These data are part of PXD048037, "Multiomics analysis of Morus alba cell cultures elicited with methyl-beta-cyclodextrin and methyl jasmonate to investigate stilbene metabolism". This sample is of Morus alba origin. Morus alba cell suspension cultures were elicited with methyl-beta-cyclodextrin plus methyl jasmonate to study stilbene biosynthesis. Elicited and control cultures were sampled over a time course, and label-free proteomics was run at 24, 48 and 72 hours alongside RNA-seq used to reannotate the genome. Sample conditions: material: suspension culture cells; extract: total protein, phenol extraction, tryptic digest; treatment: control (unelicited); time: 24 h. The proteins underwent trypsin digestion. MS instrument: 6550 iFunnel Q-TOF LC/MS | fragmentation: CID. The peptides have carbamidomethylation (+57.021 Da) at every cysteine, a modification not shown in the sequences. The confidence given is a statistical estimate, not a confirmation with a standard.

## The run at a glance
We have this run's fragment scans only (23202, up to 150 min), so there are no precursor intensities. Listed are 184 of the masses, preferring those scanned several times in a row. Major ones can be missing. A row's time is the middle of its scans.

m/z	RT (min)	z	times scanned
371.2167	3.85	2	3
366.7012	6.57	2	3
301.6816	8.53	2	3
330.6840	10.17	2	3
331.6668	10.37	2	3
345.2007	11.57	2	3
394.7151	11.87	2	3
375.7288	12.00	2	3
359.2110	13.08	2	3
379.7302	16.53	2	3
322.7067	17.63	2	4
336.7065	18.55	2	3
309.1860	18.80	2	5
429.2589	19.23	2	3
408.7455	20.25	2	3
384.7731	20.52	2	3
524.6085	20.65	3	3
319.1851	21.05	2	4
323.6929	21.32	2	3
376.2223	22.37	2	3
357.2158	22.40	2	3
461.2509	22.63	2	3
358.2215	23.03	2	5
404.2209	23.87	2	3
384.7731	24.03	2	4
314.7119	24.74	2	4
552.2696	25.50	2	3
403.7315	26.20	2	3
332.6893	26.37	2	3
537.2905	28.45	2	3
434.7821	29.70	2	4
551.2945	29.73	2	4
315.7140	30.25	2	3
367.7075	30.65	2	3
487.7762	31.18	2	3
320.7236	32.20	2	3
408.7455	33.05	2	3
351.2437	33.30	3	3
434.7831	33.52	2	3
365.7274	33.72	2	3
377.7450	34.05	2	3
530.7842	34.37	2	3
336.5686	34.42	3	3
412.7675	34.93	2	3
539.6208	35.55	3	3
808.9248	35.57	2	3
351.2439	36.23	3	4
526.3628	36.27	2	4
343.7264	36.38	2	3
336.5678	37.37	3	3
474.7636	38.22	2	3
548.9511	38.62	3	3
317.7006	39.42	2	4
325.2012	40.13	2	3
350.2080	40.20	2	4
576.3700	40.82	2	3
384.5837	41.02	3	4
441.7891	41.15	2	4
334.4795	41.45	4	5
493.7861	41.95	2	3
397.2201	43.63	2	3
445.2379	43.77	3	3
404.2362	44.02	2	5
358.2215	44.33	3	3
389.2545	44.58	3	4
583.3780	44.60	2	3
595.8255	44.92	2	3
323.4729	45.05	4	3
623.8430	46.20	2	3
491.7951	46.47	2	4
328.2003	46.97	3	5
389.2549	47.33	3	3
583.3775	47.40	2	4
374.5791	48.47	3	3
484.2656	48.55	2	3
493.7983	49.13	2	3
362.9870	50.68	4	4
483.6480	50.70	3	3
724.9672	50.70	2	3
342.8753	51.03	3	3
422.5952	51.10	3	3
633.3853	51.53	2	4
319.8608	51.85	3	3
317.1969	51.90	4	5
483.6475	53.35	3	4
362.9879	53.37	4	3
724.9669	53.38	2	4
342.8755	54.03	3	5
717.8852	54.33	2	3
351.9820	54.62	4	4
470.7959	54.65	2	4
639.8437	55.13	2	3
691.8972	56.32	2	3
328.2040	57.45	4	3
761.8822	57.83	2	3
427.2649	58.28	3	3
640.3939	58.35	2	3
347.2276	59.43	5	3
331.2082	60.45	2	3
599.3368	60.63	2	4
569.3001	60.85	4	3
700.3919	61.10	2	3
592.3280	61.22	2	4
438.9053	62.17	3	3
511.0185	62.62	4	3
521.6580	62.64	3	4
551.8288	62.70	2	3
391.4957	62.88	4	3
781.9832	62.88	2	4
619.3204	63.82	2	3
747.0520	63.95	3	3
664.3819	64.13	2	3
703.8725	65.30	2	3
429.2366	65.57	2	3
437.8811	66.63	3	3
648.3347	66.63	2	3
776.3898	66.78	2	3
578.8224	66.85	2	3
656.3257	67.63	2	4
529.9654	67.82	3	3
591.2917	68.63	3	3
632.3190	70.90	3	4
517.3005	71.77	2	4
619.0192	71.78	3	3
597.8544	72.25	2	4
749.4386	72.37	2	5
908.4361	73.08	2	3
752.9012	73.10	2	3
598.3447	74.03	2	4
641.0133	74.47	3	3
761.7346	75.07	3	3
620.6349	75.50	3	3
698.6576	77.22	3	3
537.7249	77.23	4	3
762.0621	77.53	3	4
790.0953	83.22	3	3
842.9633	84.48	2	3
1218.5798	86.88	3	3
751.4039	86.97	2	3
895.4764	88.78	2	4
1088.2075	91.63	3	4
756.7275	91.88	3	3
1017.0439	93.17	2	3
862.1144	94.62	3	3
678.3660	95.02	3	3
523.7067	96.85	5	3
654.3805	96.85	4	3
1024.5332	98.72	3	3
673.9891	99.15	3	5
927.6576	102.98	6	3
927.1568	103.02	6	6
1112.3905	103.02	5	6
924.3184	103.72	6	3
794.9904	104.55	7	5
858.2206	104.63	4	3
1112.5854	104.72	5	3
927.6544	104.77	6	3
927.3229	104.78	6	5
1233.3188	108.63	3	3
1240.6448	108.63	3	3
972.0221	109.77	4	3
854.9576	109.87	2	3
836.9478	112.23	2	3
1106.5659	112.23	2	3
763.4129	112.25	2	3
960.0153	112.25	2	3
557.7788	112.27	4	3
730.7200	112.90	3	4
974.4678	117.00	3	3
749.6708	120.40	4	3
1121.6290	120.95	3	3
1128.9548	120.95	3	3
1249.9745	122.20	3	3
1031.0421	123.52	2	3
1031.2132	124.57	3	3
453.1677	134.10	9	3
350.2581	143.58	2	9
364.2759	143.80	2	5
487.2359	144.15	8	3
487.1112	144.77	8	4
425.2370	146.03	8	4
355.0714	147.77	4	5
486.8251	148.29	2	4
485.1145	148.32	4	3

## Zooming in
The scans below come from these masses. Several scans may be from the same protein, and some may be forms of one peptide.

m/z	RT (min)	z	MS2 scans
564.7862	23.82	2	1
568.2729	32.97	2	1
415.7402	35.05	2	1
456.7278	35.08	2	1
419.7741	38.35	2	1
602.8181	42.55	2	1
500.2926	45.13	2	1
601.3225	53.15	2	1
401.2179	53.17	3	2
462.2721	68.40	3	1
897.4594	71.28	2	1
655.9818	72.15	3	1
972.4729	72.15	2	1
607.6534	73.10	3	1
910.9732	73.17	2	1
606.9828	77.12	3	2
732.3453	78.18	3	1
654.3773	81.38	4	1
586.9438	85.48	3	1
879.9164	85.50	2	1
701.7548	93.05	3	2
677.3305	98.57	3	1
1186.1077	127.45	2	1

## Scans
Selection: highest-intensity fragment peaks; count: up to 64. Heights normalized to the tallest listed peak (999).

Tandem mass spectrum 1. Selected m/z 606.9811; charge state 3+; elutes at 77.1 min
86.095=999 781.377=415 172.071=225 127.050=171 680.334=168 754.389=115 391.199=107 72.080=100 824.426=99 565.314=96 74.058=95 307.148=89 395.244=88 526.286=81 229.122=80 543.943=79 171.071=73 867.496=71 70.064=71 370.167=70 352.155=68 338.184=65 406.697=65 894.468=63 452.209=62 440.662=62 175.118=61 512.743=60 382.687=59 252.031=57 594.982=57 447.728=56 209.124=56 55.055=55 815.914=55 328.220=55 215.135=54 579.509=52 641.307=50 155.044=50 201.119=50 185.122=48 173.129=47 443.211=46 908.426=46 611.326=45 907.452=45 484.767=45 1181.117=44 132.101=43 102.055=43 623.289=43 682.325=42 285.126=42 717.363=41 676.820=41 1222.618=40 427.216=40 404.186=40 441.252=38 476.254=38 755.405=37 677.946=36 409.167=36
Proposed sequence: GNPTVEVDLITDNLYR
Conf.: confident, 99%
Other possibilities: -
Source protein: phosphopyruvate hydratase (L484_004312, W9SEQ1, Morus notabilis)
Peak identities:
y1 +R	175.118
y2 +Y	338.184
y4 +NL	565.314
y5 +D	680.334
y6 +T	781.377
y6(2+)	391.199
y7 +I	894.468
y10(2+) +VDL	611.326
y14(2+)	824.426
b2 +GN	172.071
b4 +PT	370.167
y6-17(2+)	382.687
y14-17(2+)	815.914
b2-17	155.044
b4-18	352.155
b5-17	452.209
b9-18	907.452
b9-17	908.426
internal-LIT	328.220
internal-PTVE	427.216
internal-VEVD	443.211
internal-PTVEV	526.286
imm(P)	70.064
imm(V)	72.080
imm(L/I)	86.095
imm(E)	102.055

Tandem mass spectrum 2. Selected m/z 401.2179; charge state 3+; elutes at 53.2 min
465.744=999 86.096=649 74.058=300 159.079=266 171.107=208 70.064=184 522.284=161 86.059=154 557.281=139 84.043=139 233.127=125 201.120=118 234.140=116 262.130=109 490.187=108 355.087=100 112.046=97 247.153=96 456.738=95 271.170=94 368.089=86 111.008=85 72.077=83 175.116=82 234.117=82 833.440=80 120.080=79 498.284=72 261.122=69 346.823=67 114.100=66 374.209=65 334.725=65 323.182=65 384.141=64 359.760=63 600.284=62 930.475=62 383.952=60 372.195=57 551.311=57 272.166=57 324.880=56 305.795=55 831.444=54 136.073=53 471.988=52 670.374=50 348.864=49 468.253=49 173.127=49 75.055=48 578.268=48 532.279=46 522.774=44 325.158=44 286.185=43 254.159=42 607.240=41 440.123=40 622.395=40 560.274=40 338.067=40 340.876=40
Proposed sequence: TGLPYIWHSK
Conf.: confident, 99%
Other possibilities: -
Source protein: UDP-arabinopyranose mutase (L484_007366, W9QXM6, Morus notabilis)
Peak identities:
y2 +SK	234.140
y4 +WH	557.281
y5 +I	670.374
y6 +Y	833.440
y7 +P	930.475
y7(2+)	465.744
y8(2+) +L	522.284
b2 +TG	159.079
b3 +L	272.166
b5 +PY	532.279
b7 +IW	831.444
y7-18(2+)	456.738
internal-PY-28	233.127
internal-PY	261.122
internal-LPY	374.209
imm(P)	70.064
imm(L/I)	86.096
imm(Y)	136.073

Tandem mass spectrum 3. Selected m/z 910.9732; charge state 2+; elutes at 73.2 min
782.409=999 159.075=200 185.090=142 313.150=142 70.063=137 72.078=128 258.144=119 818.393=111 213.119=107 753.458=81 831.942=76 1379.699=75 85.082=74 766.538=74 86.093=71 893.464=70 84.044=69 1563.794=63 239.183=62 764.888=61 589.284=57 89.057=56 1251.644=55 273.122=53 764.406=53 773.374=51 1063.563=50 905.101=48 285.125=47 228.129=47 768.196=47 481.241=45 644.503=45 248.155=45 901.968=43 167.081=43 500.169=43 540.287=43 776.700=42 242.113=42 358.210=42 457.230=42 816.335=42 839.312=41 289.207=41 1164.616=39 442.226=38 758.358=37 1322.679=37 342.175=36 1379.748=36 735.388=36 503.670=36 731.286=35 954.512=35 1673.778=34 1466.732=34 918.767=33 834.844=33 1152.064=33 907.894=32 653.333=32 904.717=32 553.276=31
Proposed sequence: SAVPSGASTGIYEALELR
Conf.: confident, 99%
Other possibilities: -
Source protein: phosphopyruvate hydratase (L484_004312, W9SEQ1, Morus notabilis)
Peak identities:
y7	893.464
y9 +GI	1063.563
y10 +T	1164.616
y11 +S	1251.644
y12 +A	1322.679
y13 +G	1379.699
y14 +S	1466.732
y15 +P	1563.794
y15(2+)	782.409
y16(2+) +V	831.942
b2 +SA	159.075
b3 +V	258.144
b5 +PS	442.226
b9	758.358
y12-17(2+)	653.333
b6-18	481.241
parent-18(2+)	901.968
internal-PS-18	167.081
internal-PS	185.090
internal-PSG	242.113
internal-PSGA	313.150
imm(P)	70.063
imm(V)	72.078
imm(E-18)	84.044
imm(L/I)	86.093

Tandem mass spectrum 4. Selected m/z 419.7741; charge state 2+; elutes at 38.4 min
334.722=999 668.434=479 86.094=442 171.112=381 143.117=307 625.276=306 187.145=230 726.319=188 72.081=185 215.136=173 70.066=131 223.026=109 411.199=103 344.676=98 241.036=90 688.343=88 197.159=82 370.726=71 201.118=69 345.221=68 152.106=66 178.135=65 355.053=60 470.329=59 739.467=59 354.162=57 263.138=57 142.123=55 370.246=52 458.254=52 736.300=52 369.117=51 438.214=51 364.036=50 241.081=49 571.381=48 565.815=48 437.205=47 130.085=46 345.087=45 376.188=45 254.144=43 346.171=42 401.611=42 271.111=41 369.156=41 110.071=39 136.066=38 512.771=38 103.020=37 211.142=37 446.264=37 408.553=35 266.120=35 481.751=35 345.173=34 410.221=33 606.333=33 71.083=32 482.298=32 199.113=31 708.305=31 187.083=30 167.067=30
Proposed sequence: VAPTPLLK
Conf.: likely, 80%
Other possibilities: something else (unlikely, 20%)
Source protein: UDP-arabinopyranose mutase (L484_007366, W9QXM6, Morus notabilis), if the peptide is right
Peak identities:
y4	470.329
y5 +T	571.381
y6 +P	668.434
y6(2+)	334.722
y7 +A	739.467
y7(2+)	370.246
b2 +VA	171.112
y1-17	130.085
a2	143.117
internal-PL	211.142
imm(P)	70.066
imm(V)	72.081
imm(L/I)	86.094

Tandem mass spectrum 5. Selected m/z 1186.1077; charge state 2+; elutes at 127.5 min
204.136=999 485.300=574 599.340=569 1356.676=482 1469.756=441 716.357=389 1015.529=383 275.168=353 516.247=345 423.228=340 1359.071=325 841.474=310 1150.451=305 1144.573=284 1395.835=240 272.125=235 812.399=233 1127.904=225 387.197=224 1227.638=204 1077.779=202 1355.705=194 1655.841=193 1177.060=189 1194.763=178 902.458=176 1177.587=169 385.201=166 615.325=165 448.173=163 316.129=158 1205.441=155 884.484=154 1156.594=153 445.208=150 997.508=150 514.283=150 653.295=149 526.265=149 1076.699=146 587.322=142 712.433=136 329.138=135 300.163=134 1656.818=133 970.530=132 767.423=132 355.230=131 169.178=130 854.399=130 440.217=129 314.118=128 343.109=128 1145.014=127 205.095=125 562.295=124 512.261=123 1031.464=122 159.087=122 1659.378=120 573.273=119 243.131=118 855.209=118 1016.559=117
Proposed sequence: no reliable match

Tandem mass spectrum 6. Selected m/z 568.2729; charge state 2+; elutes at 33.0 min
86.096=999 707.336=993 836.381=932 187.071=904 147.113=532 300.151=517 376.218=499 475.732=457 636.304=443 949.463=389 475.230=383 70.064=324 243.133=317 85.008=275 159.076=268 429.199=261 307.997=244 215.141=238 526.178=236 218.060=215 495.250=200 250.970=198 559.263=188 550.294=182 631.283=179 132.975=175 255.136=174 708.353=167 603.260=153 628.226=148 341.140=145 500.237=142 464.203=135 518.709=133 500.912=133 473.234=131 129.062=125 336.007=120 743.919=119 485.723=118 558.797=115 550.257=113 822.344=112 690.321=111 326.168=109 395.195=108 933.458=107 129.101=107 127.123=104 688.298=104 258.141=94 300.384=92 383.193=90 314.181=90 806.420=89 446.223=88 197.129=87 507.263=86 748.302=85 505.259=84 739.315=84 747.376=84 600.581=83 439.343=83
Proposed sequence: DALEAMETQK
Conf.: confident, 99%
Other possibilities: -
Source protein: ATP synthase 24 kDa subunit (L484_005188, W9QC63, Morus notabilis)
Peak identities:
y1 +K	147.113
y3 +TQ	376.218
y4 +E	505.259
y5 +M	636.304
y6 +A	707.336
y7 +E	836.381
y8 +L	949.463
y8(2+)	475.230
b2 +DA	187.071
b3 +L	300.151
b4 +E	429.199
b5 +A	500.237
b6 +M	631.283
y1-18	129.101
y2-17	258.141
a2	159.076
parent-18(2+)	559.263
internal-LE	243.133
imm(L/I)	86.096
y8(2+) M+1	475.732

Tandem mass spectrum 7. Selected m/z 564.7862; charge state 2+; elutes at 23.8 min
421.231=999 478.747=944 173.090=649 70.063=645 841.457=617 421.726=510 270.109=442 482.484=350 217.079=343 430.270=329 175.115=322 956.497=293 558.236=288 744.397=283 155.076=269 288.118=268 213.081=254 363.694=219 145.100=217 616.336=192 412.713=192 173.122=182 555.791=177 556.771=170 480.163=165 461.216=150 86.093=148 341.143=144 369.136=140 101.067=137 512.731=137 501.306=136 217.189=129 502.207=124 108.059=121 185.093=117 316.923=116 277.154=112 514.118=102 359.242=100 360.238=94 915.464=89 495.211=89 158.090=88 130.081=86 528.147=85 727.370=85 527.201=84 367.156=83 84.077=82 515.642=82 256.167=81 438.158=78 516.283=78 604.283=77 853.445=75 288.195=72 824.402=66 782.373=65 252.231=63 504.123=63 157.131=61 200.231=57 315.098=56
Proposed sequence: ATDPQDAAALR
Conf.: confident, 99%
Other possibilities: -
Source protein: Protein STRUBBELIG-RECEPTOR FAMILY 6 (L484_017979, W9R1Y7, Morus notabilis)
Peak identities:
y3 +ALR	359.242
y4 +A	430.270
y5 +A	501.306
y6 +D	616.336
y7 +Q	744.397
y8 +P	841.457
y8(2+)	421.231
y9 +D	956.497
y9(2+)	478.747
b2 +AT	173.090
b3 +D	288.118
y1-17	158.090
y7-17	727.370
y7-18(2+)	363.694
y8-17(2+)	412.713
b3-18	270.109
b4-18	367.156
b5-18	495.211
a2	145.100
parent-18(2+)	555.791
internal-TD	217.079
internal-AAL	256.167
internal-DPQ	341.143
imm(P)	70.063
imm(L/I)	86.093

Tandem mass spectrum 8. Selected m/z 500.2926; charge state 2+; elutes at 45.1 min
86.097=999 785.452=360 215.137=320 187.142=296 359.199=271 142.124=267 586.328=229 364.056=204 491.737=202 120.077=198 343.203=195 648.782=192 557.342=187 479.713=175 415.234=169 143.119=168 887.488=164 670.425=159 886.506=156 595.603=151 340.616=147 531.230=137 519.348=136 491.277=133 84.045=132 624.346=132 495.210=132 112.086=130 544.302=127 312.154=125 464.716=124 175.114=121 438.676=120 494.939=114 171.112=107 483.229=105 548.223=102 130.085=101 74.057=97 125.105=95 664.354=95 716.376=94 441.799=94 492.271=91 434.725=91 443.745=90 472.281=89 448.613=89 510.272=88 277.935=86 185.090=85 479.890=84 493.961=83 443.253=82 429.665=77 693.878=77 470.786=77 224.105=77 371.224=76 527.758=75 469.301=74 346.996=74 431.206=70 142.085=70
Proposed sequence: TLLDTLAPR
Conf.: probable, 90%
Other possibilities: -
Source protein: Multiple C2 and transmembrane domain-containing protein 2 (L484_025462, W9RZE5, Morus notabilis)
Peak identities:
y3 +APR	343.203
y5 +TL	557.342
y7 +LD	785.452
b2 +TL	215.137
b4 +LD	443.253
b5 +T	544.302
a2	187.142
imm(L/I)	86.097
imm(R-17)	112.086

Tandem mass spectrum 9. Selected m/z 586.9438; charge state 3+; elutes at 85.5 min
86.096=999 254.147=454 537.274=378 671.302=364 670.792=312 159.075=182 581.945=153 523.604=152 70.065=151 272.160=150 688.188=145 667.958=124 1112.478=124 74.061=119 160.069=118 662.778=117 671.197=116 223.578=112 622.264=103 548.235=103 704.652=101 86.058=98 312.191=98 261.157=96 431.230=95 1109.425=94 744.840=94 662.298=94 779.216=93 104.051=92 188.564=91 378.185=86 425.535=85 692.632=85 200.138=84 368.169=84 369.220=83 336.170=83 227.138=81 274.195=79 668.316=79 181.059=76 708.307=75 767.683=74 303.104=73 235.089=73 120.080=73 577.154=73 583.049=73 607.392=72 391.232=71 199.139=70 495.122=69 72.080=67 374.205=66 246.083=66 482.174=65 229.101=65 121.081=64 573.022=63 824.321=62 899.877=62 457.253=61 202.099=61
Proposed sequence: GTLFPMCGMNLTFNR
Conf.: probable, 90%
Other possibilities: -
Source protein: UDP-arabinopyranose mutase (L484_007366, W9QXM6, Morus notabilis)
Peak identities:
y4	537.274
y9	1112.478
y10(2+) +M	622.264
y11(2+) +P	670.792
b2 +GT	159.075
b3 +L	272.160
y9-17(2+)	548.235
b3-18	254.147
internal-LF	261.157
imm(P)	70.065
imm(T)	74.061
imm(L/I)	86.096
imm(M)	104.051
imm(F)	120.080

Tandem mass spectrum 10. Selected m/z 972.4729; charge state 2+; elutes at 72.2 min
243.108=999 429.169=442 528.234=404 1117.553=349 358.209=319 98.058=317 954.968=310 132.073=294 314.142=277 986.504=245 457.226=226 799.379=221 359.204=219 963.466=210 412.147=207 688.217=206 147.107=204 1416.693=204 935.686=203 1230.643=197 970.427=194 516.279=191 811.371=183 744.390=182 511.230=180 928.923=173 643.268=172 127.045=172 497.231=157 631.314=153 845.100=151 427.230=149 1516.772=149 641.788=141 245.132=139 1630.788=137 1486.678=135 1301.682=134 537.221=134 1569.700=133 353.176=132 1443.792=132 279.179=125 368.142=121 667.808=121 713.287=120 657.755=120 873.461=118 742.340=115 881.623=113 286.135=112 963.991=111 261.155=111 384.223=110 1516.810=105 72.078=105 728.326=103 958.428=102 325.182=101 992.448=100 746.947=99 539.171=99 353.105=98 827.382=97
Proposed sequence: NQADVDAIMLEIDGTPNK
Conf.: confident, 99%
Other possibilities: -
Source protein: phosphopyruvate hydratase (L484_004312, W9SEQ1, Morus notabilis)
Peak identities:
y2 +NK	261.155
y3 +P	358.209
y5 +GT	516.279
y6 +D	631.314
y7 +I	744.390
y9 +LE	986.504
y10 +M	1117.553
y11 +I	1230.643
y12 +A	1301.682
y13 +D	1416.693
y15 +DV	1630.788
b2 +NQ	243.108
b3 +A	314.142
b4 +D	429.169
b5 +V	528.234
b6 +D	643.268
b8 +AI	827.382
b9 +M	958.428
b4-17	412.147
b15-17	1569.700
parent-18(2+)	963.466
internal-IM	245.132
imm(V)	72.078

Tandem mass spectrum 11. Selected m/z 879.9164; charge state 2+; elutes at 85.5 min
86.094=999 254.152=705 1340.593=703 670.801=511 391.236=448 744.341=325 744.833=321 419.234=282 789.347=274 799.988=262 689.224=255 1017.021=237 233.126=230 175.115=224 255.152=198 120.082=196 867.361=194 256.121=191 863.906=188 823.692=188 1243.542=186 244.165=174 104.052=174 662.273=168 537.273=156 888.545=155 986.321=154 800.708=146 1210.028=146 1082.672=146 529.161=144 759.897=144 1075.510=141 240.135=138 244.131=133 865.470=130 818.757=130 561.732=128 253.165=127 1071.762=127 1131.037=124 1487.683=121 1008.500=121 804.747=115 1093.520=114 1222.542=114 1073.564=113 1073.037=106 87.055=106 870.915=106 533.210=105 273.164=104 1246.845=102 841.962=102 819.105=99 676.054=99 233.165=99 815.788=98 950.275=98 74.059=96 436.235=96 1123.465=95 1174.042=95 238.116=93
Proposed sequence: GTLFPMCGMNLTFNR
Conf.: probable, 90%
Other possibilities: -
Source protein: UDP-arabinopyranose mutase (L484_007366, W9QXM6, Morus notabilis)
Peak identities:
y3 +FNR	436.235
y4 +T	537.273
y10	1243.542
y11 +P	1340.593
y11(2+)	670.801
y12 +F	1487.683
y12(2+)	744.341
b4	419.234
b11	1222.542
y11-17(2+)	662.273
b3-18	254.152
b7-18	789.347
a3	244.165
a4	391.236
parent-18(2+)	870.915
imm(T)	74.059
imm(L/I)	86.094
imm(N)	87.055
imm(M)	104.052
imm(F)	120.082

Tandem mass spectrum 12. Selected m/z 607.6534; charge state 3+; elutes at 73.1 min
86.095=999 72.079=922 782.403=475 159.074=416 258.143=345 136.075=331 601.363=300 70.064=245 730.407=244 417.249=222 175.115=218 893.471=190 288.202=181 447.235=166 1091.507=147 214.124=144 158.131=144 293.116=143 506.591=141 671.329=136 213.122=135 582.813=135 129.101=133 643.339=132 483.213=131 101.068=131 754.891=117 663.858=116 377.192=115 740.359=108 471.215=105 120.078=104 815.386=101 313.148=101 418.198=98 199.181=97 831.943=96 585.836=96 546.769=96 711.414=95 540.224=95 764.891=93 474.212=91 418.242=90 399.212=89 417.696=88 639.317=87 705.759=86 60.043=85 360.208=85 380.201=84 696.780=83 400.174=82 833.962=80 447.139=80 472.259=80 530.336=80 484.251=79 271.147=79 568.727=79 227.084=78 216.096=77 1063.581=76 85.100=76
Same neutral mass as scan 3, in a different charge state and at about the same time. Shared peaks include scan 3's b2, b3, y7, y9, y15(2+) and y16(2+).
Proposed sequence: SAVPSGASTGIYEALELR
Conf.: confident, 99%
Other possibilities: -
Source protein: phosphopyruvate hydratase (L484_004312, W9SEQ1, Morus notabilis)
Peak identities:
y2 +LR	288.202
y3 +E	417.249
y4 +L	530.336
y5 +A	601.363
y6 +E	730.407
y7 +Y	893.471
y7(2+)	447.235
y9 +GI	1063.581
y10(2+) +T	582.813
y15(2+)	782.403
y16(2+) +V	831.943
b2 +SA	159.074
b3 +V	258.143
b10	815.386
b8-18	639.317
b9-18	740.359
a1	60.043
internal-SGA	216.096
internal-PSGA	313.148
imm(P)	70.064
imm(V)	72.079
imm(L/I)	86.095
imm(Y)	136.075

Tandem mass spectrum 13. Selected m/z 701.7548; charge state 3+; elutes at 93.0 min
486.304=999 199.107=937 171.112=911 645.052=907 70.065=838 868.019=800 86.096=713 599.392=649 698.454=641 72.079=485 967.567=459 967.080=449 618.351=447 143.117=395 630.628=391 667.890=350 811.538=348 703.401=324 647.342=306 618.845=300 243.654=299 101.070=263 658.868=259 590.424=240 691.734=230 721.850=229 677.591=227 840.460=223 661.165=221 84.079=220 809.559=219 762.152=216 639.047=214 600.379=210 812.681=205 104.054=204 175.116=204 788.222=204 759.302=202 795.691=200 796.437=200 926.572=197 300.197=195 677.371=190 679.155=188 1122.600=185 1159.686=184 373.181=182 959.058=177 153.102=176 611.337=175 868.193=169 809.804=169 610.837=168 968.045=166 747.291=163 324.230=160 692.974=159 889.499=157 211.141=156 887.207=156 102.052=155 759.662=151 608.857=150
Proposed sequence: VAPTPLLKDELDIVIPTIR
Conf.: probable, 90%
Other possibilities: -
Source protein: UDP-arabinopyranose mutase (L484_007366, W9QXM6, Morus notabilis)
Peak identities:
y1 +R	175.116
y4 +PTI	486.304
y4(2+)	243.654
y5 +I	599.392
y5(2+)	300.197
y6 +V	698.454
y7 +I	811.538
y8 +D	926.572
y15(2+)	868.019
y17(2+) +PT	967.080
y17(3+)	645.052
b2 +VA	171.112
b13(2+)	703.401
b2-18	153.102
b11-18	1159.686
a2	143.117
internal-PT	199.107
internal-PL	211.141
internal-PLL	324.230
imm(P)	70.065
imm(V)	72.079
imm(L/I)	86.096

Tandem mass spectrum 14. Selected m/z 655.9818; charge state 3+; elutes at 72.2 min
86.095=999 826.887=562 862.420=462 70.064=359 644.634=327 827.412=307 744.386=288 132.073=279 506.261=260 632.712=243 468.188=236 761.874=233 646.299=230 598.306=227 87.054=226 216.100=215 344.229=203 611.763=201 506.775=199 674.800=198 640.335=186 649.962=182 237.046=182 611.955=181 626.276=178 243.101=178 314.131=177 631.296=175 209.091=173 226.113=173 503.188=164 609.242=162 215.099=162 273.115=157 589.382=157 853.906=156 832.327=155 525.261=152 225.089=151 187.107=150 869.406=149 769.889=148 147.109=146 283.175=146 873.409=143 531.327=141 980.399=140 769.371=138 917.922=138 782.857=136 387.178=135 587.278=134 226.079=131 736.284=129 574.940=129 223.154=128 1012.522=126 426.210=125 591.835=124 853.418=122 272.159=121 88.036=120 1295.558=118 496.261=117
Proposed sequence: not identified

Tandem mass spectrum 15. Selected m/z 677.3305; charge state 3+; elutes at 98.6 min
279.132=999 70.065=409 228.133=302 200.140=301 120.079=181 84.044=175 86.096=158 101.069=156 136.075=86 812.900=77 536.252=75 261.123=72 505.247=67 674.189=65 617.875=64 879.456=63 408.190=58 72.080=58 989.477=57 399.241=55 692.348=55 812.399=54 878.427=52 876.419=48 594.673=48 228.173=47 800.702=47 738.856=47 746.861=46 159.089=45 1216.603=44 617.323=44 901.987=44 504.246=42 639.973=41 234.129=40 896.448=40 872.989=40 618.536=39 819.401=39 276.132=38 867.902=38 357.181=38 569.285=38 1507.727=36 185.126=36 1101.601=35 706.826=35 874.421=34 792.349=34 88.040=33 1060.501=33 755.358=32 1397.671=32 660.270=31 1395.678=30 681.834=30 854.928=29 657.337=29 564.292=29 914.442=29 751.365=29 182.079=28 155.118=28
Proposed sequence: NLEFLEQWRPYFQPY
Conf.: confident, 99%
Other possibilities: -
Source protein: UDP-arabinopyranose mutase (L484_007366, W9QXM6, Morus notabilis)
Peak identities:
y1 +Y	182.079
y2 +P	279.132
b2 +NL	228.133
b3 +E	357.181
b4 +F	504.246
b5 +L	617.323
b7 +EQ	874.421
b8 +W	1060.501
b9 +R	1216.603
b10(2+) +P	657.337
b11(2+) +Y	738.856
b12(2+) +F	812.399
b13(2+) +Q	876.419
y2-18	261.123
y11-17(2+)	755.358
b13-17(2+)	867.902
a2	200.140
internal-FQ	276.132
internal-PYF	408.190
internal-RPYF	564.292
imm(P)	70.065
imm(E-18)	84.044
imm(L/I)	86.096
imm(Q)	101.069
imm(F)	120.079
imm(Y)	136.075
imm(W)	159.089
b12(2+) M+1	812.900

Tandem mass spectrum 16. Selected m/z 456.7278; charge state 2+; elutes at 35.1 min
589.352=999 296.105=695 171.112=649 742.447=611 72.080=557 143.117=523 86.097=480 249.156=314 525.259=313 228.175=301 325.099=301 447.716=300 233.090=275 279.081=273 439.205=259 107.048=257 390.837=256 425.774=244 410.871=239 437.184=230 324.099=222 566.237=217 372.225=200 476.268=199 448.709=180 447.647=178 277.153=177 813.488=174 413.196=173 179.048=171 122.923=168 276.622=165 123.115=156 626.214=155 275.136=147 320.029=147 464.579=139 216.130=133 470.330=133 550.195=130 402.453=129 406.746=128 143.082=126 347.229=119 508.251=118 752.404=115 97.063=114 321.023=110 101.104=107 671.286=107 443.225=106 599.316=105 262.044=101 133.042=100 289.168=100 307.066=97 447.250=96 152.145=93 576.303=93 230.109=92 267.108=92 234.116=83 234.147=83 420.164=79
Proposed sequence: CYIELSK
Conf.: probable, 90%
Other possibilities: -
Source protein: UDP-arabinopyranose mutase (L484_007366, W9QXM6, Morus notabilis)
Peak identities:
y2 +SK	234.147
y3 +L	347.229
y4 +E	476.268
y5 +I	589.352
b2 +CY	324.099
b3 +I	437.184
b4 +E	566.237
y2-18	216.130
a1	133.042
a2	296.105
parent-18(2+)	447.716
imm(L/I)	86.097

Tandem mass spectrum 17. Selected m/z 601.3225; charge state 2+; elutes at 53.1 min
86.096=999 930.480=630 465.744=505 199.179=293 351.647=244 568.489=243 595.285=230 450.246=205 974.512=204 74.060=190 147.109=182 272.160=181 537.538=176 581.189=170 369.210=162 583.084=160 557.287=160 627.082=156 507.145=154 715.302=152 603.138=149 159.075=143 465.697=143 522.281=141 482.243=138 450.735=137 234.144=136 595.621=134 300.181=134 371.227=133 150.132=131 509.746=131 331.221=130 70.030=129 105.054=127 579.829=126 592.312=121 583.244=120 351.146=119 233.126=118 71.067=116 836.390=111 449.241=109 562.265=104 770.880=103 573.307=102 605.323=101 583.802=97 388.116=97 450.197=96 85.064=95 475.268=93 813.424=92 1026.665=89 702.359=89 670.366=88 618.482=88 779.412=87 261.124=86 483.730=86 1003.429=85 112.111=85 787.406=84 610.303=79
Same neutral mass as scan 2, in a different charge state and at about the same time. Shared peaks include scan 2's b2, b3, y2, y4, y5, y7, y7(2+) and y8(2+).
Proposed sequence: TGLPYIWHSK
Conf.: confident, 99%
Other possibilities: -
Source protein: UDP-arabinopyranose mutase (L484_007366, W9QXM6, Morus notabilis)
Peak identities:
y2 +SK	234.144
y4 +WH	557.287
y5 +I	670.366
y7 +PY	930.480
y7(2+)	465.744
y8(2+) +L	522.281
b2 +TG	159.075
b3 +L	272.160
b4 +P	369.210
b7-18	813.424
a1	74.060
parent-18(2+)	592.312
imm(L/I)	86.096

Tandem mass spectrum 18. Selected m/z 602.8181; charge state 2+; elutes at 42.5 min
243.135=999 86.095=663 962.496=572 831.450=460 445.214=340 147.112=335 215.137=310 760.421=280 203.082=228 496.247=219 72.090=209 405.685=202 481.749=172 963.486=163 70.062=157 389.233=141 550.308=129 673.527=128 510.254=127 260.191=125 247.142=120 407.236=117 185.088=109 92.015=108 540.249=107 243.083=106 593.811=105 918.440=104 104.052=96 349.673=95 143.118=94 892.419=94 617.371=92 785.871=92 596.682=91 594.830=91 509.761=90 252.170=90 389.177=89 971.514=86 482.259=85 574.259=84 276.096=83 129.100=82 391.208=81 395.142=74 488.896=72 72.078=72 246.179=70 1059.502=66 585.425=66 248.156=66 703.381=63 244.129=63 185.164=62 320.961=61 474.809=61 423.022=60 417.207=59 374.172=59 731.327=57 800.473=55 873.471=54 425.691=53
Proposed sequence: LEMAGSQVEIK
Conf.: confident, 99%
Other possibilities: -
Source protein: Nuclear polyadenylated RNA-binding protein 4 (L484_020568, W9SBD2, Morus notabilis)
Peak identities:
y1 +K	147.112
y3 +EI	389.233
y7	760.421
y8 +A	831.450
y9 +M	962.496
y9(2+)	481.749
b2 +LE	243.135
b3 +M	374.172
b4 +A	445.214
y1-18	129.100
a2	215.137
parent-18(2+)	593.811
imm(V)	72.078
imm(L/I)	86.095
imm(M)	104.052

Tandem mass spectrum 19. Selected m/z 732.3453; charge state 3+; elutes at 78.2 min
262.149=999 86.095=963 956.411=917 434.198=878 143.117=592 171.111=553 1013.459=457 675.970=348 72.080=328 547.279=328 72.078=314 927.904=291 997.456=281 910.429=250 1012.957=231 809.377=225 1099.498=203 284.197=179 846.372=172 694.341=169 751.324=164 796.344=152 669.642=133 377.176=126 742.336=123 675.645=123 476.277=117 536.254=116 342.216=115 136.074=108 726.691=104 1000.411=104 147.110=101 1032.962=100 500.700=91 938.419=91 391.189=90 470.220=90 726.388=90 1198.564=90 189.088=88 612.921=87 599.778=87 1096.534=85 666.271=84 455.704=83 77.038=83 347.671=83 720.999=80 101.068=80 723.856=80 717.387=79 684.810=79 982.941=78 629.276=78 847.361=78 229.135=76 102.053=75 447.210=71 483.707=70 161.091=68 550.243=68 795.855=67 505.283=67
Proposed sequence: no confident match

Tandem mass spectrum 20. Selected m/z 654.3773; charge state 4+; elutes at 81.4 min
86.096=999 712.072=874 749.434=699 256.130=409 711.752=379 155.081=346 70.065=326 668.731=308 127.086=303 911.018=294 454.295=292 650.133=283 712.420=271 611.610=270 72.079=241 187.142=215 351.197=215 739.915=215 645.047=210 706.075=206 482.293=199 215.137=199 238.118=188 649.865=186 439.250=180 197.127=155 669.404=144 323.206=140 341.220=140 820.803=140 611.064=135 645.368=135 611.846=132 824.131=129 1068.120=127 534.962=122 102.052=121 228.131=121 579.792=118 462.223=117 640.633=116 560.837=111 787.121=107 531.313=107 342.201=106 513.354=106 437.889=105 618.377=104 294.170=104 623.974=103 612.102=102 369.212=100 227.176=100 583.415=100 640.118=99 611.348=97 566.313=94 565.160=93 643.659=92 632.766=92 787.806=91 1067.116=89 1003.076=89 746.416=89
Proposed sequence: unassigned

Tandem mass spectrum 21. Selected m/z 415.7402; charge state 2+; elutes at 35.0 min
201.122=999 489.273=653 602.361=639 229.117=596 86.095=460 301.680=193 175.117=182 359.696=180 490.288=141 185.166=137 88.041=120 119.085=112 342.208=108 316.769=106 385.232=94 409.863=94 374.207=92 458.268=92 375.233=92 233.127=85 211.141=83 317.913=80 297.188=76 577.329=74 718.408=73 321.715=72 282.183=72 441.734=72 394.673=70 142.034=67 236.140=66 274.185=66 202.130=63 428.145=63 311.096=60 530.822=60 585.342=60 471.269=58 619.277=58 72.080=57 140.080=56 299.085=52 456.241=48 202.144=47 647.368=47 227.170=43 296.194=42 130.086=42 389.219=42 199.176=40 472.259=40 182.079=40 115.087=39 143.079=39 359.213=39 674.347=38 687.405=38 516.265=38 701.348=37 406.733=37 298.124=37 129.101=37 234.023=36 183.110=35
Proposed sequence: DLINTVR
Conf.: confident, 98%
Other possibilities: -
Source protein: diaminopimelate decarboxylase (L484_008751, W9RRC0, Morus notabilis)
Peak identities:
y1 +R	175.117
y2 +V	274.185
y3 +T	375.233
y4 +N	489.273
y5 +I	602.361
y5(2+)	301.680
b2 +DL	229.117
b4 +IN	456.241
y4-18	471.269
y4-18(2+)	236.140
y5-17	585.342
a1	88.041
a2	201.122
parent-18(2+)	406.733
imm(V)	72.080
imm(L/I)	86.095

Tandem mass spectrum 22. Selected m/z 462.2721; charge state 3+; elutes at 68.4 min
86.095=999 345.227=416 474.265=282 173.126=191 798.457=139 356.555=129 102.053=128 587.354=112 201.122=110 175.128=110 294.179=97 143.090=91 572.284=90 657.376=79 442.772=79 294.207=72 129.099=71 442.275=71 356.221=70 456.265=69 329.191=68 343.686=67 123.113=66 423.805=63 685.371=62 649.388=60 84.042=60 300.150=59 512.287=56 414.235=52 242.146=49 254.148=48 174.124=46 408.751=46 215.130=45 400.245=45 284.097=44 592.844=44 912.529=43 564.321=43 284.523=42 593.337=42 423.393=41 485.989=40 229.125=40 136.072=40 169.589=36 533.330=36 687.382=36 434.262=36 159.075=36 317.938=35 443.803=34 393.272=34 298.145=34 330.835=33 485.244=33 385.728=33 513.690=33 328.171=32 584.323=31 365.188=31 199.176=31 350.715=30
Proposed sequence: SLYHALLLEGIR
Conf.: confident, 99%
Other possibilities: -
Source protein: glucan endo-1,3-beta-D-glucosidase (L484_000349, W9SDZ3, Morus notabilis)
Peak identities:
y3 +GIR	345.227
y4 +E	474.265
y5 +L	587.354
y5(2+)	294.179
y6(2+) +L	350.715
y10(2+)	592.844
y11(2+) +L	649.388
b2 +SL	201.122
b5 +YHA	572.284
b6 +L	685.371
b7 +L	798.457
b8(2+) +L	456.265
y4-17(2+)	229.125
y8-17(2+)	434.262
y10-17(2+)	584.323
a2	173.126
a6	657.376
internal-LLE	356.221
imm(L/I)	86.095

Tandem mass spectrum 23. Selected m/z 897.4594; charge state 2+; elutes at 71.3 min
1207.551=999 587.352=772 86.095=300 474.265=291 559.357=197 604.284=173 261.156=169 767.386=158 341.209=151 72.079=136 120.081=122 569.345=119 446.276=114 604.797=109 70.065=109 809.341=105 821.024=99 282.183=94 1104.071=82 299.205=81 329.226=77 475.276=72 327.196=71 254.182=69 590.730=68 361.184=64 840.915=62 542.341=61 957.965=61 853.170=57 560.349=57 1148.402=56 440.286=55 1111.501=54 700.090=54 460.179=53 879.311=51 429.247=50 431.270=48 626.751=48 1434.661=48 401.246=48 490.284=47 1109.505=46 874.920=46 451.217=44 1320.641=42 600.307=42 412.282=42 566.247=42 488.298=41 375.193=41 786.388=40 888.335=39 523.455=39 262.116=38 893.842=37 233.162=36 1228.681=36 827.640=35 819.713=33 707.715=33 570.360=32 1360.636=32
Proposed sequence: IFVGGIPTTVNEDEFR
Conf.: probable, 90%
Other possibilities: -
Source protein: Nuclear polyadenylated RNA-binding protein 4 (L484_020568, W9SBD2, Morus notabilis)
Peak identities:
y4	566.247
y6 +NE	809.341
y10	1207.551
y10(2+)	604.284
y11 +I	1320.641
y13 +GG	1434.661
y14(2+) +V	767.386
y15(2+) +F	840.915
b2 +IF	261.156
b5 +VGG	474.265
b6 +I	587.352
b12	1228.681
y12-17	1360.636
b6-18	569.345
a2	233.162
a5	446.276
a6	559.357
internal-FVGG	361.184
imm(P)	70.065
imm(V)	72.079
imm(L/I)	86.095
imm(F)	120.081

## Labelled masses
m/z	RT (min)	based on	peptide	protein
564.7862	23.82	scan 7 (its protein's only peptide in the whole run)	ATDPQDAAALR	Protein STRUBBELIG-RECEPTOR FAMILY 6 (W9R1Y7) (rests on one peptide)
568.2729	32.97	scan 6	DALEAMETQK	ATP synthase 24 kDa subunit (W9QC63)
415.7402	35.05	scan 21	DLINTVR	diaminopimelate decarboxylase (W9RRC0)
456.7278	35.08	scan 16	CYIELSK	UDP-arabinopyranose mutase (W9QXM6)
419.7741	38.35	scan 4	VAPTPLLK (uncertain)	UDP-arabinopyranose mutase (W9QXM6), if the peptide is right
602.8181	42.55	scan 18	LEMAGSQVEIK	Nuclear polyadenylated RNA-binding protein 4 (W9SBD2)
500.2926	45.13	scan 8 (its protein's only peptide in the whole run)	TLLDTLAPR	Multiple C2 and transmembrane domain-containing protein 2 (W9RZE5) (rests on one peptide)
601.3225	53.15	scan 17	TGLPYIWHSK	UDP-arabinopyranose mutase (W9QXM6)
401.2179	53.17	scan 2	TGLPYIWHSK	UDP-arabinopyranose mutase (W9QXM6)
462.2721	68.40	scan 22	SLYHALLLEGIR	glucan endo-1,3-beta-D-glucosidase (W9SDZ3)
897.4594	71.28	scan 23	IFVGGIPTTVNEDEFR	Nuclear polyadenylated RNA-binding protein 4 (W9SBD2)
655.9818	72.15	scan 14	unlabelled	-
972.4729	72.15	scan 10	NQADVDAIMLEIDGTPNK	phosphopyruvate hydratase (W9SEQ1)
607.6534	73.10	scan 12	SAVPSGASTGIYEALELR	phosphopyruvate hydratase (W9SEQ1)
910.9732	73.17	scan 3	SAVPSGASTGIYEALELR	phosphopyruvate hydratase (W9SEQ1)
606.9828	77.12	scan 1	GNPTVEVDLITDNLYR	phosphopyruvate hydratase (W9SEQ1)
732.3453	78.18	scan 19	unlabelled	-
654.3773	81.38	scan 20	unlabelled	-
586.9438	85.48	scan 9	GTLFPMCGMNLTFNR	UDP-arabinopyranose mutase (W9QXM6)
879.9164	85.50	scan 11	GTLFPMCGMNLTFNR	UDP-arabinopyranose mutase (W9QXM6)
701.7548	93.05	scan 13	VAPTPLLKDELDIVIPTIR	UDP-arabinopyranose mutase (W9QXM6)
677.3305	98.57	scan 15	NLEFLEQWRPYFQPY	UDP-arabinopyranose mutase (W9QXM6)
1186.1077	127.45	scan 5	unlabelled	-

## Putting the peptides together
- Scans 1, 3, 10 and 12: 3 peptides of phosphopyruvate hydratase (L484_004312, W9SEQ1, Morus notabilis). These scans cover residues 80-113 and 147-164 of its 538 residues.
- Scans 2, 9, 11, 13, 15, 16 and 17: 5 peptides of UDP-arabinopyranose mutase (L484_007366, W9QXM6, Morus notabilis). These scans cover residues 6-39, 203-217, 260-269 and 309-315 of its 365 residues. Scan 4 may belong here too.
- Scans 18 and 23: 2 peptides of Nuclear polyadenylated RNA-binding protein 4 (L484_020568, W9SBD2, Morus notabilis). These scans cover residues 164-179 and 226-236 of its 422 residues.